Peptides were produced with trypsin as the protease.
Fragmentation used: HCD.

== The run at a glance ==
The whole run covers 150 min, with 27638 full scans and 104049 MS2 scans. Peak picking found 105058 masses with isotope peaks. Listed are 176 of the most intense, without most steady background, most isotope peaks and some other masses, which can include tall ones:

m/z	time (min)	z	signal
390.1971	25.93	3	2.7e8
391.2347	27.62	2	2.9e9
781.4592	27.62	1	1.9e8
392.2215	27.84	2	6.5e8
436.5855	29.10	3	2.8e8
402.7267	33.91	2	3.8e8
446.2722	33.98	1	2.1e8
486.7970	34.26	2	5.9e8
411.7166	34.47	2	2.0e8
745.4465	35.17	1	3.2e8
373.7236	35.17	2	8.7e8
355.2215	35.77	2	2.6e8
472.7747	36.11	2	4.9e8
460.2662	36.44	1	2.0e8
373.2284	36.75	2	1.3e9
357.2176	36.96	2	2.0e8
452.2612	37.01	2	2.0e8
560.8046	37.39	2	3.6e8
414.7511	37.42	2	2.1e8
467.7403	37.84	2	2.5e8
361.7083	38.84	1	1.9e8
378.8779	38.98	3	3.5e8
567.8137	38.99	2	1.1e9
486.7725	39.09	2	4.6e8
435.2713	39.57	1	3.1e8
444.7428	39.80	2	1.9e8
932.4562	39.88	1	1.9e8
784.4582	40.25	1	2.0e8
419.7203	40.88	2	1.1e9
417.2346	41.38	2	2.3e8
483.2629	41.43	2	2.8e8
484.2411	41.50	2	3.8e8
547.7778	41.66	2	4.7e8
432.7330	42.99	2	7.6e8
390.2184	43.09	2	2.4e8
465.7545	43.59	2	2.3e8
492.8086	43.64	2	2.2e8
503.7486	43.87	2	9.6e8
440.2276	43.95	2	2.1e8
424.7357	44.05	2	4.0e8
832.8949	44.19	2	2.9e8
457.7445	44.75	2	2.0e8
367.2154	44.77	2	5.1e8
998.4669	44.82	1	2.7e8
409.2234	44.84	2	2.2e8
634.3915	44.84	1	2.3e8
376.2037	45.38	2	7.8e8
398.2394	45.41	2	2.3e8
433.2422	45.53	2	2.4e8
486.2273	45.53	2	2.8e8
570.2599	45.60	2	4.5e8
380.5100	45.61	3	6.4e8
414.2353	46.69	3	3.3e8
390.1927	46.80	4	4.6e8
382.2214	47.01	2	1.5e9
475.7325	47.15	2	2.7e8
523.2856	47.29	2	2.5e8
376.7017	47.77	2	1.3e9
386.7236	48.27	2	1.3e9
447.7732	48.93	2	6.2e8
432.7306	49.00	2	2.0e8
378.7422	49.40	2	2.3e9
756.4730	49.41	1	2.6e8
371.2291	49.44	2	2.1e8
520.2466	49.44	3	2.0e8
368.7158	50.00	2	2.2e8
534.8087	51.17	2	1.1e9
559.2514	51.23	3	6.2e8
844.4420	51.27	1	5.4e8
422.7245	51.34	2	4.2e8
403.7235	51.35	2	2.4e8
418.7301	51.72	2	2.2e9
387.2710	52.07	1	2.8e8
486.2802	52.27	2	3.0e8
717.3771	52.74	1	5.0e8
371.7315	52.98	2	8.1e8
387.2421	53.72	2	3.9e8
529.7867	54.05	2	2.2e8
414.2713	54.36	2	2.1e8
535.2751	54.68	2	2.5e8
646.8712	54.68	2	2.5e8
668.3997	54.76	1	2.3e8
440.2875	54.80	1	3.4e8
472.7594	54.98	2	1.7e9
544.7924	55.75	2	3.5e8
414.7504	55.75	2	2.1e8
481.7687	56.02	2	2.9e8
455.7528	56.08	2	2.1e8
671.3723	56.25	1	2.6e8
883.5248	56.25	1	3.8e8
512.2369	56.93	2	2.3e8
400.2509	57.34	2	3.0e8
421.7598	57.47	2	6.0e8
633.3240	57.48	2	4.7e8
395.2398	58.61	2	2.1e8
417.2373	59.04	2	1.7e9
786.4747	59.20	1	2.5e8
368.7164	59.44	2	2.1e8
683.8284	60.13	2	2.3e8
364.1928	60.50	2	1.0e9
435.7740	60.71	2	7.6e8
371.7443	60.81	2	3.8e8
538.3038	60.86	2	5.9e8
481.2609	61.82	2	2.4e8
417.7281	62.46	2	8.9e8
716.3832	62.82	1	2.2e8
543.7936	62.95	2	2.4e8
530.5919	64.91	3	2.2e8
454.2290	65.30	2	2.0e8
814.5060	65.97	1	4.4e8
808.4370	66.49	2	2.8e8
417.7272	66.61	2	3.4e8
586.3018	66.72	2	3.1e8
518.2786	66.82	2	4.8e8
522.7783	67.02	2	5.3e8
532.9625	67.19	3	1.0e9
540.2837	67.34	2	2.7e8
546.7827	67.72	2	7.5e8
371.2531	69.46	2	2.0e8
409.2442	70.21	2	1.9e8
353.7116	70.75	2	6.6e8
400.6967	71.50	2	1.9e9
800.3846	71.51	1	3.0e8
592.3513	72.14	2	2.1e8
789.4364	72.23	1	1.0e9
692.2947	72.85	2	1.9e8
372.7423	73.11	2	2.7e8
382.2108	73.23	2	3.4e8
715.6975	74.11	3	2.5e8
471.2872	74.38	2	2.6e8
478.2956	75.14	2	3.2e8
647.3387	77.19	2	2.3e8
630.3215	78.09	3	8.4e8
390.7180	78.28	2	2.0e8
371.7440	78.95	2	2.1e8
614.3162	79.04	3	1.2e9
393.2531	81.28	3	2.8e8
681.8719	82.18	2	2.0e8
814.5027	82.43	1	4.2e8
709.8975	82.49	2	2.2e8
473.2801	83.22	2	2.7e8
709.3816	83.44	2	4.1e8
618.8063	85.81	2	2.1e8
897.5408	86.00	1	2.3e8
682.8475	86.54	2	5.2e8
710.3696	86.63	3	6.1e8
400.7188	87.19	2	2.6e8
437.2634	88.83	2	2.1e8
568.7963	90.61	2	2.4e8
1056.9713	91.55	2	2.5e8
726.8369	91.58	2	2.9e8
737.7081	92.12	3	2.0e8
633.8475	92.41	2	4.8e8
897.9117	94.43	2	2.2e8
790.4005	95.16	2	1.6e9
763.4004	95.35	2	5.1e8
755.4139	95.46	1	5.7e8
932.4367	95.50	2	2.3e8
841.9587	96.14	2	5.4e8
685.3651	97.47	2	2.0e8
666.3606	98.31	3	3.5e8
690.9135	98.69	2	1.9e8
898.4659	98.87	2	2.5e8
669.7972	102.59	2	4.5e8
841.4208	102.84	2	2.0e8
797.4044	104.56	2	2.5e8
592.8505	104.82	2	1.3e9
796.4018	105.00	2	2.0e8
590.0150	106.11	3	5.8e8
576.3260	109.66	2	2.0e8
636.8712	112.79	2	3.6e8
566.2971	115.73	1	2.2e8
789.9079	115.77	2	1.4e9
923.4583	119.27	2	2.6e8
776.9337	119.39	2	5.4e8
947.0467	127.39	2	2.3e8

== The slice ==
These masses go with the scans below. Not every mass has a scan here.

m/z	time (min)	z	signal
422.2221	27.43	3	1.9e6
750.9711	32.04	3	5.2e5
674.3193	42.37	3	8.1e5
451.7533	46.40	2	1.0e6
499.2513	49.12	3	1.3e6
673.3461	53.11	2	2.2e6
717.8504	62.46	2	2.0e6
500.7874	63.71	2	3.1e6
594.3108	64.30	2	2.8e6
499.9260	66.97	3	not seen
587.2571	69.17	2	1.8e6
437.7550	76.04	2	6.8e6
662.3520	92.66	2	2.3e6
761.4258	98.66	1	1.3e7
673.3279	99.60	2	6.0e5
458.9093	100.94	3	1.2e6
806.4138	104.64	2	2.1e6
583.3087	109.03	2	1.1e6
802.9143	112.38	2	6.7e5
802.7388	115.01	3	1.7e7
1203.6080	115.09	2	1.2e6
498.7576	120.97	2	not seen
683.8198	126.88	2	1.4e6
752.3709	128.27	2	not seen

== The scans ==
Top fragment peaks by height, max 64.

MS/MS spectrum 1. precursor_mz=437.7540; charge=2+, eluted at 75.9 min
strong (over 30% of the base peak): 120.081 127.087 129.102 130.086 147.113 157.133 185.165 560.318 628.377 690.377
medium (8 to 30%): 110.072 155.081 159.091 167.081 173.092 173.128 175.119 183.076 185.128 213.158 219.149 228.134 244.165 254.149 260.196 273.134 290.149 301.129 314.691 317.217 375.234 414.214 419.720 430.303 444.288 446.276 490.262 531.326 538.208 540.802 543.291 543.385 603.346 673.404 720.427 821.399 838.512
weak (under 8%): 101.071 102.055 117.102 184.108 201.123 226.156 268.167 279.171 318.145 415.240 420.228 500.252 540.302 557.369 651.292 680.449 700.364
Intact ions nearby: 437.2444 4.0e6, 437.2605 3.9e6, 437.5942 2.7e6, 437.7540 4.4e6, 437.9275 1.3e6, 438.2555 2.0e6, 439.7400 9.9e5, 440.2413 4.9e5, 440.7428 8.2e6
Suggested sequence: ALSLDSLR (firm, 99%)
Fragment ions: 690.377 is y6, 157.133 is a2, 490.262 is y4, 244.165 is a3, 185.128 is b2, 375.234 is y3, 603.346 is y5, 175.119 is y1, 254.149 is b3-H2O

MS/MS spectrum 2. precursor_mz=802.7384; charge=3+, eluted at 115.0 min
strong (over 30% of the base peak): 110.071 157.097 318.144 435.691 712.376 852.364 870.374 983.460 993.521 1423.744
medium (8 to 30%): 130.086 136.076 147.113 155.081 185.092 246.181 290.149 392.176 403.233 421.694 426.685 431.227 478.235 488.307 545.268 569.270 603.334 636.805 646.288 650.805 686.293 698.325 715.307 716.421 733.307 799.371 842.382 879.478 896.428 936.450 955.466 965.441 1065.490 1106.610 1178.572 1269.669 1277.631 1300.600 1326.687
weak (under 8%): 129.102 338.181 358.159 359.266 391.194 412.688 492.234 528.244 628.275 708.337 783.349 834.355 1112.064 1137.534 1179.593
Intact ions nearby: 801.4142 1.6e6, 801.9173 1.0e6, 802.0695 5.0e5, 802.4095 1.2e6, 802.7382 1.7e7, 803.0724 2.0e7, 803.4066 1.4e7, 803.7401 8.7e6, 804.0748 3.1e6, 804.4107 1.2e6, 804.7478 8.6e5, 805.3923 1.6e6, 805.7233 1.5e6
Suggested sequence: SPTC(+57.02)TVSHIPGYINYLDELVK (firm, 98%)
Fragment ions: 1423.744 is y12, 712.376 is y12^2+, 983.460 is b9, 993.521 is y8, 870.374 is b8, 435.691 is b8^2+, 110.071 is immonium H, 852.364 is b8-H2O, 318.144 is PGY internal, 157.097 is a2, 136.076 is immonium Y, 1106.610 is y9, 426.685 is b8-H2O^2+, 716.421 is y6, 879.478 is y7, 155.081 is PG internal, 1326.687 is y11, 147.113 is y1, 185.092 is b2, 603.334 is y5, 842.382 is a8, 488.307 is y4, 246.181 is y2, 955.466 is a9, 715.307 is b7-H2O, 1269.669 is y10, 965.441 is b9-H2O, 431.227 is IPGY internal, 1300.600 is b12, 646.288 is b6, 545.268 is PGYIN internal, 130.086 is y1-NH3, 650.805 is b12^2+, 569.270 is b11^2+, 358.159 is LDE internal, 359.266 is y3, 129.102 is y1-H2O, 338.181 is SHI internal, 708.337 is PGYINY internal, 391.194 is YIN internal, 628.275 is b6-H2O, 1137.534 is b11, 492.234 is b9^2+

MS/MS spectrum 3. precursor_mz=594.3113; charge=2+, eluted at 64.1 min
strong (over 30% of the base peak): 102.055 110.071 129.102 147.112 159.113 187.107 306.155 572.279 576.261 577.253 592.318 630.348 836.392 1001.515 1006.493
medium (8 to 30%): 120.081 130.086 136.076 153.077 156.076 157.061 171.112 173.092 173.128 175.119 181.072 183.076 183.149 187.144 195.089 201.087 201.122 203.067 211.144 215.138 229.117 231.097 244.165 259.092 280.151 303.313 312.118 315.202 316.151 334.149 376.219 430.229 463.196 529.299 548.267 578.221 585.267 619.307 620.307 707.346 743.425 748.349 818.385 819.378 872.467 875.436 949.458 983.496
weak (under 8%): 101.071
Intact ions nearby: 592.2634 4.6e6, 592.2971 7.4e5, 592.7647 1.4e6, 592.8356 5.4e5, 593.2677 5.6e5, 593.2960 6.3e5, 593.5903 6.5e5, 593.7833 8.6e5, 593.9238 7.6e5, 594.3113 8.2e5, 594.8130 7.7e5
Suggested sequence: SVEEITVDAPK (firm, 99%)
Fragment ions: 159.113 is a2, 129.102 is y1-H2O, 102.055 is immonium E, 1001.515 is y9, 187.107 is b2, 630.348 is y6, 147.112 is y1, 244.165 is y2, 743.425 is y7, 316.151 is b3, 430.229 is y4, 872.467 is y8, 130.086 is y1-NH3, 315.202 is y3, 529.299 is y5, 983.496 is y9-H2O

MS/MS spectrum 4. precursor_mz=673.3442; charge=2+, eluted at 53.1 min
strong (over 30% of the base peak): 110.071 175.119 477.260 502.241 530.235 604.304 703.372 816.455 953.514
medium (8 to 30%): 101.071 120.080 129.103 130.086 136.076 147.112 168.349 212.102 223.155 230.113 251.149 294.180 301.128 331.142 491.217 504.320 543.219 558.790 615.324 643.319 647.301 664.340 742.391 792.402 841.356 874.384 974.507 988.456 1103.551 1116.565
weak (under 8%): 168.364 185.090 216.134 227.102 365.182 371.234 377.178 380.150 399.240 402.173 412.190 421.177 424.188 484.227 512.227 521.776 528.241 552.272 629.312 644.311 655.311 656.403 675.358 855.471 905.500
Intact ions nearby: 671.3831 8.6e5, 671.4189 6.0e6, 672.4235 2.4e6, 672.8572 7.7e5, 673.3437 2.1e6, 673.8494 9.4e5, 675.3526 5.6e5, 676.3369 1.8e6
Suggested sequence: AGTYHIVLNSDR (firm, 99%)
Fragment ions: 703.372 is y6, 816.455 is y7, 175.119 is y1, 953.514 is y8, 530.235 is b5, 477.260 is y8^2+, 110.071 is immonium H, 604.304 is y5, 502.241 is a5, 643.319 is b6, 230.113 is b3, 136.076 is immonium Y, 664.340 is precursor-H2O^2+, 101.071 is a2, 491.217 is y4, 223.155 is HI-CO internal, 301.128 is YH internal, 212.102 is b3-H2O, 742.391 is b7, 251.149 is HI internal, 615.324 is a6, 558.790 is y9^2+, 629.312 is y11-NH3^2+, 512.227 is b5-H2O, 855.471 is b8, 377.178 is y3

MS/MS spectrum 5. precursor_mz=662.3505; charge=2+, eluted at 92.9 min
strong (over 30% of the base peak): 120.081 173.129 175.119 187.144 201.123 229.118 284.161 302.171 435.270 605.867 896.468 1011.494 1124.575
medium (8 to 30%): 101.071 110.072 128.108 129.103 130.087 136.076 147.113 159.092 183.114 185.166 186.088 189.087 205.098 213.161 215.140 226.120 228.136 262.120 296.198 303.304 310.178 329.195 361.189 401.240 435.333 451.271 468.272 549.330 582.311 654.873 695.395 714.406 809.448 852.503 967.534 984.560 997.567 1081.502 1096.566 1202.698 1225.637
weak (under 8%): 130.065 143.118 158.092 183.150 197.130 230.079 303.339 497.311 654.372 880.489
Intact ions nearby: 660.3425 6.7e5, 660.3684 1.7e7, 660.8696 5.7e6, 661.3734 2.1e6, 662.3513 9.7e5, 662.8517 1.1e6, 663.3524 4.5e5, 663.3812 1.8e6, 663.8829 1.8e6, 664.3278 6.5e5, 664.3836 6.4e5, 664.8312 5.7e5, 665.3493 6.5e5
Suggested sequence: INDTAWTIVYK (good, 90%)
Fragment ions: 809.448 is y6, 147.113 is y1, 129.103 is y1-H2O, 136.076 is immonium Y, 228.136 is b2, 159.092 is immonium W, 130.087 is y1-NH3, 310.178 is y2, 1096.566 is y9, 880.489 is y7

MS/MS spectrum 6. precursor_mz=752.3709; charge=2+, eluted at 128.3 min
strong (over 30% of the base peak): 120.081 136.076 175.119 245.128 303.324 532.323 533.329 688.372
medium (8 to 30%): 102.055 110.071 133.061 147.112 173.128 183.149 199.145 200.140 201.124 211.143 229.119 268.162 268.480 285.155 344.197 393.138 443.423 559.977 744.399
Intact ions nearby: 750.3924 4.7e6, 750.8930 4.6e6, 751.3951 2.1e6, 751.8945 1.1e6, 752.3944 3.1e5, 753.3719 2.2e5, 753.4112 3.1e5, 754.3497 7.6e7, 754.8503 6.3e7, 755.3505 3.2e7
Suggested sequence: unknown

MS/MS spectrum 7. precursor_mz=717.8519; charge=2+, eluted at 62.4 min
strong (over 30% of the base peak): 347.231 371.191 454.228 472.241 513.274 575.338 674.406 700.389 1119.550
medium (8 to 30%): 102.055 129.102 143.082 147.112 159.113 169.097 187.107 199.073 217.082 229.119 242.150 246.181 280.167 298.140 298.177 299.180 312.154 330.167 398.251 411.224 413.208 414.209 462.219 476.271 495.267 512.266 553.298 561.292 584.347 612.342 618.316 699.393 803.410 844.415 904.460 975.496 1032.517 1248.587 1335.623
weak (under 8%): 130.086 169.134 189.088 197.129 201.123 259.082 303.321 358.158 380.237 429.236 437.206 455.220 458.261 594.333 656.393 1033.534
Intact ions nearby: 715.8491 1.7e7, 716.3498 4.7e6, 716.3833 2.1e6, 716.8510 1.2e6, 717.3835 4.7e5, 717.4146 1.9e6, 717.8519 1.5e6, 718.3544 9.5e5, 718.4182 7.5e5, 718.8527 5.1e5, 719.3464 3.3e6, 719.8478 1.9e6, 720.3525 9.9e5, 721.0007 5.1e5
Suggested sequence: VSESGATELVDAEK (firm, 99%)
Fragment ions: 1119.550 is y11, 904.460 is y8, 1032.517 is y10, 147.112 is y1, 298.140 is b3-H2O, 187.107 is b2, 330.167 is y3-NH3, 129.102 is y1-H2O, 462.219 is y4, 803.410 is y7, 159.113 is a2, 169.097 is b2-H2O, 1248.587 is y12, 102.055 is immonium E, 1335.623 is y13, 975.496 is y9, 561.292 is y5, 130.086 is y1-NH3

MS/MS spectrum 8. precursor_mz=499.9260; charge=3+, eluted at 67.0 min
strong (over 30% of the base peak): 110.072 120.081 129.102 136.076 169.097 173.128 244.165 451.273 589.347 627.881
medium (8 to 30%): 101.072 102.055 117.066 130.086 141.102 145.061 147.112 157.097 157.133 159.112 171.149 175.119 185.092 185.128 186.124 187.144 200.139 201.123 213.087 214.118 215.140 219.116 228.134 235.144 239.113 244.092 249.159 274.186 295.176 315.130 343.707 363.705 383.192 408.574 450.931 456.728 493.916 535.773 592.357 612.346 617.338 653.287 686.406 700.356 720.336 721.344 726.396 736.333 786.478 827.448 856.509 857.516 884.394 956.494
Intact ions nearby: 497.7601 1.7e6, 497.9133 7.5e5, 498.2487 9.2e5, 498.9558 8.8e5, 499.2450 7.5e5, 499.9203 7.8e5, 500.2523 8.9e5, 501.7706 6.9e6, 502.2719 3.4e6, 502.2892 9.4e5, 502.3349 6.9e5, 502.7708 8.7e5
Suggested sequence: QDAINETHPFGIR (good, 90%)
Fragment ions: 589.347 is y5, 110.072 is immonium H, 120.081 is immonium F, 101.072 is a1, 175.119 is y1, 535.773 is y9^2+, 315.130 is b3, 363.705 is y6^2+, 726.396 is y6, 827.448 is y7, 295.176 is y5^2+, 102.055 is immonium E, 493.916 is precursor-H2O^3+, 244.092 is b2, 653.287 is b6-H2O, 956.494 is y8

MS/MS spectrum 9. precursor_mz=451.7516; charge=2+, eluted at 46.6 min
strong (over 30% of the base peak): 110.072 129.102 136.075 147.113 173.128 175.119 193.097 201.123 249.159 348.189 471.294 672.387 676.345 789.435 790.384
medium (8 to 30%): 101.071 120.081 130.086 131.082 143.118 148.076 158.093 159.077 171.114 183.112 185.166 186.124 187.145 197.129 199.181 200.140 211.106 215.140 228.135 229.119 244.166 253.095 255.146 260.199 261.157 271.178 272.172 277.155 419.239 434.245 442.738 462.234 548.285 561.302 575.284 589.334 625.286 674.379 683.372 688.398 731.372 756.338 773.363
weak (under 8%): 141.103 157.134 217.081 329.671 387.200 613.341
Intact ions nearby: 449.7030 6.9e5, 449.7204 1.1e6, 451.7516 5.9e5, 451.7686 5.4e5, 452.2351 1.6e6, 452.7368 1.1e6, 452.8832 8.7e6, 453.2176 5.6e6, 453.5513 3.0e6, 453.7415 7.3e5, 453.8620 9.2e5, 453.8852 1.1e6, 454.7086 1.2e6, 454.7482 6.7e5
Suggested sequence: IDLVSNNK (good, 90%)
Fragment ions: 129.102 is y1-H2O, 201.123 is a2, 147.113 is y1, 674.379 is y6, 130.086 is y1-NH3, 229.119 is b2, 462.234 is y4, 561.302 is y5, 211.106 is b2-H2O, 261.157 is y2

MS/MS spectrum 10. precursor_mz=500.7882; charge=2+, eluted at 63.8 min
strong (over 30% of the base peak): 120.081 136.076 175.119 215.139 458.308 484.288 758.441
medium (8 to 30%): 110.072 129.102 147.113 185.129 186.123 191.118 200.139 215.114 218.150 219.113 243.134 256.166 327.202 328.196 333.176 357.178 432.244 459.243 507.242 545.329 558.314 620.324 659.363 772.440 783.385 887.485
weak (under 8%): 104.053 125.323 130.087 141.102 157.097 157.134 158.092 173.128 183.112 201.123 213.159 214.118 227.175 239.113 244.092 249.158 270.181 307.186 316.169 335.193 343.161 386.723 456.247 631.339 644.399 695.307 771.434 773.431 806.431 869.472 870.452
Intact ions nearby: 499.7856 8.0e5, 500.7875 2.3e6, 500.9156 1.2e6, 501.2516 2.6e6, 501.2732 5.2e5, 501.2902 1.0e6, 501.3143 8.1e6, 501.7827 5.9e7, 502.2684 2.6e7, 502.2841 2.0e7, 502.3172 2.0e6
Suggested sequence: IENVLVDAK (firm, 99%)
Fragment ions: 215.139 is a2, 758.441 is y7, 243.134 is b2, 887.485 is y8, 545.329 is y5, 218.150 is y2, 129.102 is y1-H2O, 432.244 is y4, 200.139 is y2-H2O, 333.176 is y3, 147.113 is y1, 327.202 is NVL internal, 357.178 is b3, 644.399 is y6, 130.087 is y1-NH3, 456.247 is b4, 343.161 is ENV internal, 869.472 is y8-H2O, 870.452 is y8-NH3, 201.123 is y2-NH3

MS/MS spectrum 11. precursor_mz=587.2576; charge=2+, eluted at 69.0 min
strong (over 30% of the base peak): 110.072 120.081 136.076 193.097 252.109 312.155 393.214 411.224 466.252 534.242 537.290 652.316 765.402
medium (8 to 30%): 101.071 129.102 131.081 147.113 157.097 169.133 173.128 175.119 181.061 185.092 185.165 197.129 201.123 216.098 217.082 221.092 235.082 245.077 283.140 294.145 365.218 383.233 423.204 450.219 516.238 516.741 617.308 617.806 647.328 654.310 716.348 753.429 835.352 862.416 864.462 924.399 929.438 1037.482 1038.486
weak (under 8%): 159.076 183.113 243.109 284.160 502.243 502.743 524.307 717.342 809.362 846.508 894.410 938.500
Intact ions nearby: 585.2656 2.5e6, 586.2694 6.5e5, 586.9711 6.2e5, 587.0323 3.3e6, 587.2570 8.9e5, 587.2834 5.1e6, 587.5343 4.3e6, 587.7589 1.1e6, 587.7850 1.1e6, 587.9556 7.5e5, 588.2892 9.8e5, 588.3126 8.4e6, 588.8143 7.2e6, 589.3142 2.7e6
Suggested sequence: DEFQGFSTDK (good, 90%)
Fragment ions: 120.081 is immonium F, 654.310 is y6, 245.077 is b2, 217.082 is a2, 129.102 is y1-H2O, 147.113 is y1, 450.219 is y4, 929.438 is y8, 101.071 is immonium Q

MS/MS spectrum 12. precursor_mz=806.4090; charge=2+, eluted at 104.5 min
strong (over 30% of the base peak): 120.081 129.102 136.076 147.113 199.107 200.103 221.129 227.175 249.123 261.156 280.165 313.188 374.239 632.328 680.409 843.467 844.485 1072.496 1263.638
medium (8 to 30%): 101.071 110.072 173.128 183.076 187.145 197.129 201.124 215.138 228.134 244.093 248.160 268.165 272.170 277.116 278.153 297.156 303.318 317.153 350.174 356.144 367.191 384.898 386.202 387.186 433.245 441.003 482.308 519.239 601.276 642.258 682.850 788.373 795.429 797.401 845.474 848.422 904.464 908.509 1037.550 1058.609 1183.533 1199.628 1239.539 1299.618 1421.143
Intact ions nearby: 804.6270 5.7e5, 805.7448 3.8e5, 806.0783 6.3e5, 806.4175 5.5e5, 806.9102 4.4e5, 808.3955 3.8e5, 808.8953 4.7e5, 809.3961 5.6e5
Suggested sequence: AQLVQTLEQHDAMK (firm, 99%)
Fragment ions: 200.103 is b2, 129.102 is y1-H2O, 632.328 is b11^2+, 147.113 is y1, 313.188 is b3, 1263.638 is b11, 1072.496 is y9, 1183.533 is y10-NH3, 1299.618 is y11, 101.071 is immonium Q, 110.072 is immonium H, 601.276 is y5, 797.401 is precursor-H2O^2+, 183.076 is b2-NH3, 278.153 is y2

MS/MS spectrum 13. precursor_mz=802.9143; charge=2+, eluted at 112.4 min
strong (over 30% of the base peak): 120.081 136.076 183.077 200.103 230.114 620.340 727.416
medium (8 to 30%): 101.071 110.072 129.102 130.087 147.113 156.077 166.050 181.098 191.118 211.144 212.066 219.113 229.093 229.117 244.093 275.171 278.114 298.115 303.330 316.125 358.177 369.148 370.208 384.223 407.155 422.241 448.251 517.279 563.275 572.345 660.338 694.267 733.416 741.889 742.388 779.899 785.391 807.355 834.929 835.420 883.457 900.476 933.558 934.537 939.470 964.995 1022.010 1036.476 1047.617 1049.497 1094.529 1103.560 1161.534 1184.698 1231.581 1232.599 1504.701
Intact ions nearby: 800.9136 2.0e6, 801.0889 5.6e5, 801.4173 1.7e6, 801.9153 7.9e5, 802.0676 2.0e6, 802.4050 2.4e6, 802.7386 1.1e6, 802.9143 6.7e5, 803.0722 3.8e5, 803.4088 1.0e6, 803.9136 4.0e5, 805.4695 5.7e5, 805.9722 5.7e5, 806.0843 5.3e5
Suggested sequence: NNSAYNTIPIFTLH (fair, 75%)
Fragment ions: 120.081 is immonium F, 727.416 is y6, 136.076 is immonium Y, 229.093 is b2, 110.072 is immonium H, 156.077 is y1, 369.148 is b4-H2O, 298.115 is b3-H2O, 517.279 is y4, 316.125 is b3, 572.345 is PIFTL internal, 212.066 is b2-NH3, 370.208 is y3

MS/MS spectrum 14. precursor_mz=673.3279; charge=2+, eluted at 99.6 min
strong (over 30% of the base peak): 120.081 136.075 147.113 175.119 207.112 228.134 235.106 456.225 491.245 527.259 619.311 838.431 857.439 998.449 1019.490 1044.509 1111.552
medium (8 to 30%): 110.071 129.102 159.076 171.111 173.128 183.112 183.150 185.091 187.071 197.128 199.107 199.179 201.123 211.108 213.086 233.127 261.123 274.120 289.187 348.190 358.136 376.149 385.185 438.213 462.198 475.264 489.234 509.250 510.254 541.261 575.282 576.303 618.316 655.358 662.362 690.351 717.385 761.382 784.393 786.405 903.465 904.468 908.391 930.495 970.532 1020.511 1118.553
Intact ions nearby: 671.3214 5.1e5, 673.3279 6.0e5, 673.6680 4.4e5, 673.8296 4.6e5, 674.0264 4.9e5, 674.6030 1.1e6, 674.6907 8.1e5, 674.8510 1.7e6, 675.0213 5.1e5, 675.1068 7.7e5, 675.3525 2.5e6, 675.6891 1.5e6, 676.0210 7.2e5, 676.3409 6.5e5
Suggested sequence: SFLC(+57.02)SFITQDK (firm, 99%)
Fragment ions: 207.112 is a2, 235.106 is b2, 120.081 is immonium F, 491.245 is y4, 998.449 is y8, 838.431 is y7, 147.113 is y1, 1111.552 is y9, 348.190 is b3, 129.102 is y1-H2O

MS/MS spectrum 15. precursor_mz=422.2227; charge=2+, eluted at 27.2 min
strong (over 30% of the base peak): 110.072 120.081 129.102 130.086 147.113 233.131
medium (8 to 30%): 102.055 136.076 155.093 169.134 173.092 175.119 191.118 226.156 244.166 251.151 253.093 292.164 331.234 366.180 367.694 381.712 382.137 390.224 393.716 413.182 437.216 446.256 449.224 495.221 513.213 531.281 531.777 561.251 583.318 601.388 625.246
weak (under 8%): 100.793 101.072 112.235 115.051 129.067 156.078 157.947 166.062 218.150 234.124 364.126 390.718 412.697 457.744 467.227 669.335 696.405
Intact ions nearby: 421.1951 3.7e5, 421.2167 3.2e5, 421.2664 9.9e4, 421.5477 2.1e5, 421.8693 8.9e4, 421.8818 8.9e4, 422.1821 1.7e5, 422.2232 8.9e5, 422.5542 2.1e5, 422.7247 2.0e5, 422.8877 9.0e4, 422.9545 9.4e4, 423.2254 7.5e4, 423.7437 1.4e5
Suggested sequence: M(+15.99)LHDLAK (firm, 99%)
Fragment ions: 110.072 is immonium H, 129.102 is y1-H2O, 147.113 is y1, 130.086 is y1-NH3, 233.131 is a2, 583.318 is y5, 292.164 is y5^2+, 390.224 is precursor-CH4SO^2+, 331.234 is y3, 513.213 is b4, 437.216 is HDLA internal, 366.180 is LHD internal, 446.256 is y4, 696.405 is y6, 218.150 is y2

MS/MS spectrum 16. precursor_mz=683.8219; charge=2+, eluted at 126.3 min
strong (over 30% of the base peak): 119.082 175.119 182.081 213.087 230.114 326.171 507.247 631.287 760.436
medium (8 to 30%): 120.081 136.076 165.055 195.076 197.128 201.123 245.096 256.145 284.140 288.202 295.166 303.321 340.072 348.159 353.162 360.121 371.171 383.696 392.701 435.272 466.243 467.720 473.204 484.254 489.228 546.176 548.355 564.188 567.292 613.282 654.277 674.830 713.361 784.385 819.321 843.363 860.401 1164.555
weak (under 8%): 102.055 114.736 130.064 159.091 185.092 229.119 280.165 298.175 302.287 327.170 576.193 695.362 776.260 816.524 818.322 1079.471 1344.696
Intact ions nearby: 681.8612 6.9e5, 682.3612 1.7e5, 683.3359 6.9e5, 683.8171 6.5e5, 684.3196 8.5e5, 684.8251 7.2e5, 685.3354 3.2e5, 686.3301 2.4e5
Suggested sequence: TQPWSIM(+15.99)PDLY (firm, 99%)
Fragment ions: 213.087 is b2-NH3, 230.114 is b2, 326.171 is PDL internal, 182.081 is y1, 507.247 is y4, 843.363 is b7-NH3, 136.076 is immonium Y, 371.171 is PWS internal, 473.204 is IM(+15.99)PD internal, 295.166 is y2, 353.162 is PWS-H2O internal, 360.121 is M(+15.99)PD internal, 860.401 is b7, 654.277 is y5, 489.228 is y4-H2O, 484.254 is PWSI internal, 713.361 is b6, 348.159 is SIM(+15.99) internal, 695.362 is b6-H2O, 327.170 is b3, 159.091 is immonium W

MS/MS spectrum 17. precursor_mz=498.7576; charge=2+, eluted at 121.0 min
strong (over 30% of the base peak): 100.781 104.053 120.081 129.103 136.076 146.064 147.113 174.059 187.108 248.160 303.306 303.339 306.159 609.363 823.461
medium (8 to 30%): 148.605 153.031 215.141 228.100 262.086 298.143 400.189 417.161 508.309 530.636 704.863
Suggested sequence: (+42.01)-MDVTFLTK (firm, 99%)
Fragment ions: 120.081 is immonium F, 146.064 is a1, 609.363 is y5, 248.160 is y2, 104.053 is immonium M, 174.059 is b1, 823.461 is y7, 147.113 is y1, 129.103 is y1-H2O, 215.141 is LT internal, 508.309 is y4

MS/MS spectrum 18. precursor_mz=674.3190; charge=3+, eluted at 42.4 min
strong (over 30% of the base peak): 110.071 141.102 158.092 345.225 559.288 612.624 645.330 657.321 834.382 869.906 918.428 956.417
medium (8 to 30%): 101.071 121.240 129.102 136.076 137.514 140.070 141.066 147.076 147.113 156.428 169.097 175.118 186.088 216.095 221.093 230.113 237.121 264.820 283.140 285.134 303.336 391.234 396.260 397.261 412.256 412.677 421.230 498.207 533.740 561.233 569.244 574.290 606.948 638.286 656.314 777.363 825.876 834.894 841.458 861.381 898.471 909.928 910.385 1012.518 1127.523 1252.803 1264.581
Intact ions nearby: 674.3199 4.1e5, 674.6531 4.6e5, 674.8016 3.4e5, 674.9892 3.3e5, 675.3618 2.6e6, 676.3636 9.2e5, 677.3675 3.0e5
Suggested sequence: NAPANSTTHDNGPVANDGLR (firm, 99%)
Fragment ions: 158.092 is a2, 918.428 is y18^2+, 834.382 is y16^2+, 110.071 is immonium H, 645.330 is y6, 612.624 is y18^3+, 345.225 is y3, 869.906 is y17^2+, 141.102 is AP-CO internal, 169.097 is AP internal, 898.471 is y9, 574.290 is y5, 186.088 is b2, 1012.518 is y10, 283.140 is b3, 825.876 is y16-NH3^2+, 909.928 is y18-NH3^2+, 1127.523 is y11, 1264.581 is y12, 777.363 is y15^2+, 841.458 is y8, 175.118 is y1, 421.230 is y8^2+, 638.286 is b7-H2O, 861.381 is y17-NH3^2+

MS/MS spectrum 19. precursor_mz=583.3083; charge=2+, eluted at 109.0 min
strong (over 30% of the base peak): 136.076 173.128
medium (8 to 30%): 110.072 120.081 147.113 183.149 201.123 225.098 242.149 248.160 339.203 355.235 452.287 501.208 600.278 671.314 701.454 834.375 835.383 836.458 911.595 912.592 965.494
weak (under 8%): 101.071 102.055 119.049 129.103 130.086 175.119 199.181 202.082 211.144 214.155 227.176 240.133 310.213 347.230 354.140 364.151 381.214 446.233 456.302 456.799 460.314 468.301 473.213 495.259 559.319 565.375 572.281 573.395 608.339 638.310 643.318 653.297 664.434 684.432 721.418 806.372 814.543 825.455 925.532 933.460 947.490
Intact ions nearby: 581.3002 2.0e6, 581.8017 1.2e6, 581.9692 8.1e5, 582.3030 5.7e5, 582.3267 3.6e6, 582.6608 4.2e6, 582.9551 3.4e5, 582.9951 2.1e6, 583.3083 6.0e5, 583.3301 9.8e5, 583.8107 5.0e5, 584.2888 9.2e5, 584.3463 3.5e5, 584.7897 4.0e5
Suggested sequence: SLEDILNAYK (firm, 99%)
Fragment ions: 136.076 is immonium Y, 173.128 is a2, 965.494 is y8, 201.123 is b2, 147.113 is y1, 836.458 is y7, 608.339 is y5, 129.103 is y1-H2O, 495.259 is y4, 130.086 is y1-NH3, 381.214 is y3, 102.055 is immonium E, 947.490 is y8-H2O, 721.418 is y6

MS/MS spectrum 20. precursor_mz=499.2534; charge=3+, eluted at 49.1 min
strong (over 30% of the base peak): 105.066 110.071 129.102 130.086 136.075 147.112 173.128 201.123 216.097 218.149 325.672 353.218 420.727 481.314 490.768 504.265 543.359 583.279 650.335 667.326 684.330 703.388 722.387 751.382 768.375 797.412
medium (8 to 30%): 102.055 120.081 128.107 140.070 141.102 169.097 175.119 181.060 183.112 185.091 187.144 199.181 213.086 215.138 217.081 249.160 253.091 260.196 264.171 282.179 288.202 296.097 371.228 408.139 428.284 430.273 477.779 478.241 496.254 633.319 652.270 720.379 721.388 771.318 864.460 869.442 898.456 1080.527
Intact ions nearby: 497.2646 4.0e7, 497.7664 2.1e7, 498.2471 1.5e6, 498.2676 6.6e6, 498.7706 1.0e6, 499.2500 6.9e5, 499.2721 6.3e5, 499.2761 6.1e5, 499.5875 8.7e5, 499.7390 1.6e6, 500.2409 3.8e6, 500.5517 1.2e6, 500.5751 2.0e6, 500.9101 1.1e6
Suggested sequence: SQSLSEITPGPHSR (firm, 99%)
Fragment ions: 650.335 is y6, 110.071 is immonium H, 751.382 is y7, 325.672 is y6^2+, 216.097 is b2, 175.119 is y1, 496.254 is y4, 1080.527 is y10, 864.460 is y8, 102.055 is immonium E, 633.319 is y6-NH3

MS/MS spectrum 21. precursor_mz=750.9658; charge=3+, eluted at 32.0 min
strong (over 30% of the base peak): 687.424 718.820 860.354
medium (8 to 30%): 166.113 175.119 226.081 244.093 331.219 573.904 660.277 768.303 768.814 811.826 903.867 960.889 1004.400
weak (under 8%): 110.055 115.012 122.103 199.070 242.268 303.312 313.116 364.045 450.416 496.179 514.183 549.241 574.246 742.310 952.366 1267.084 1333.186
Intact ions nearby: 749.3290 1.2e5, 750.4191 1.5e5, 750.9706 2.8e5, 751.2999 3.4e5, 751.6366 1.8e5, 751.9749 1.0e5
Suggested sequence: ENSNSPSSEGNEEDEAEDRR (good, 90%)
Fragment ions: 860.354 is y15^2+, 903.867 is y16^2+, 1004.400 is y18^2+, 811.826 is y14^2+, 660.277 is y11^2+, 226.081 is b2-H2O, 768.303 is y13^2+, 960.889 is y17^2+, 244.093 is b2, 331.219 is y2, 175.119 is y1, 166.113 is y2^2+, 952.366 is y17-NH3^2+, 514.183 is b5-H2O, 313.116 is b3-H2O

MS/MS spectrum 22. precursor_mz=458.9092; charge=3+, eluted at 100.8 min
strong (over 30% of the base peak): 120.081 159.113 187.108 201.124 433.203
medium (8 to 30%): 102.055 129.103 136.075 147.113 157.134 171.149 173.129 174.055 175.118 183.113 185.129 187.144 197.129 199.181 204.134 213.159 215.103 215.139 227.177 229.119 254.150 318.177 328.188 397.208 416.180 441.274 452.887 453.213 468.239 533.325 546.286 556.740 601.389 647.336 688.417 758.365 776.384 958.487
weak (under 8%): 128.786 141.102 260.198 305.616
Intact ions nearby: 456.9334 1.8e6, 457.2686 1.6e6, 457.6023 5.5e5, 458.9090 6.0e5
Suggested sequence: DVIASIETLDNGK (firm, 99%)
Fragment ions: 187.108 is a2, 433.203 is y4, 215.103 is b2, 102.055 is immonium E, 147.113 is y1, 647.336 is y6, 318.177 is y3, 129.103 is y1-H2O, 546.286 is y5, 758.365 is y7-H2O, 328.188 is b3, 204.134 is y2, 416.180 is y4-NH3, 958.487 is y9-H2O, 776.384 is y7

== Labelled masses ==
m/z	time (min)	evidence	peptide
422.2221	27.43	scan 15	M(+15.99)LHDLAK
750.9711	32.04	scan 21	ENSNSPSSEGNEEDEAEDRR
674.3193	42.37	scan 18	NAPANSTTHDNGPVANDGLR
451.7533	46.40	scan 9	IDLVSNNK
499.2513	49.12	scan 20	SQSLSEITPGPHSR
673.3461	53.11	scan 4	AGTYHIVLNSDR
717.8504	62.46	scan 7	VSESGATELVDAEK
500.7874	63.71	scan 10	IENVLVDAK
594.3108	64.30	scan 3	SVEEITVDAPK
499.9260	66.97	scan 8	QDAINETHPFGIR
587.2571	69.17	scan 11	DEFQGFSTDK
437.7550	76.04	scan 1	ALSLDSLR
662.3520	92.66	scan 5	INDTAWTIVYK
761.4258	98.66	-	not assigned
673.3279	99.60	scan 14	SFLC(+57.02)SFITQDK
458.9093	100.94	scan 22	DVIASIETLDNGK
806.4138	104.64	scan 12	AQLVQTLEQHDAMK
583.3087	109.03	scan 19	SLEDILNAYK
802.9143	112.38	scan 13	NNSAYNTIPIFTLH (uncertain)
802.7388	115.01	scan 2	SPTC(+57.02)TVSHIPGYINYLDELVK
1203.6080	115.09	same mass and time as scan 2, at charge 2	SPTC(+57.02)TVSHIPGYINYLDELVK
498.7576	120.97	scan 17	(+42.01)-MDVTFLTK
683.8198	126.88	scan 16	TQPWSIM(+15.99)PDLY
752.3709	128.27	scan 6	not assigned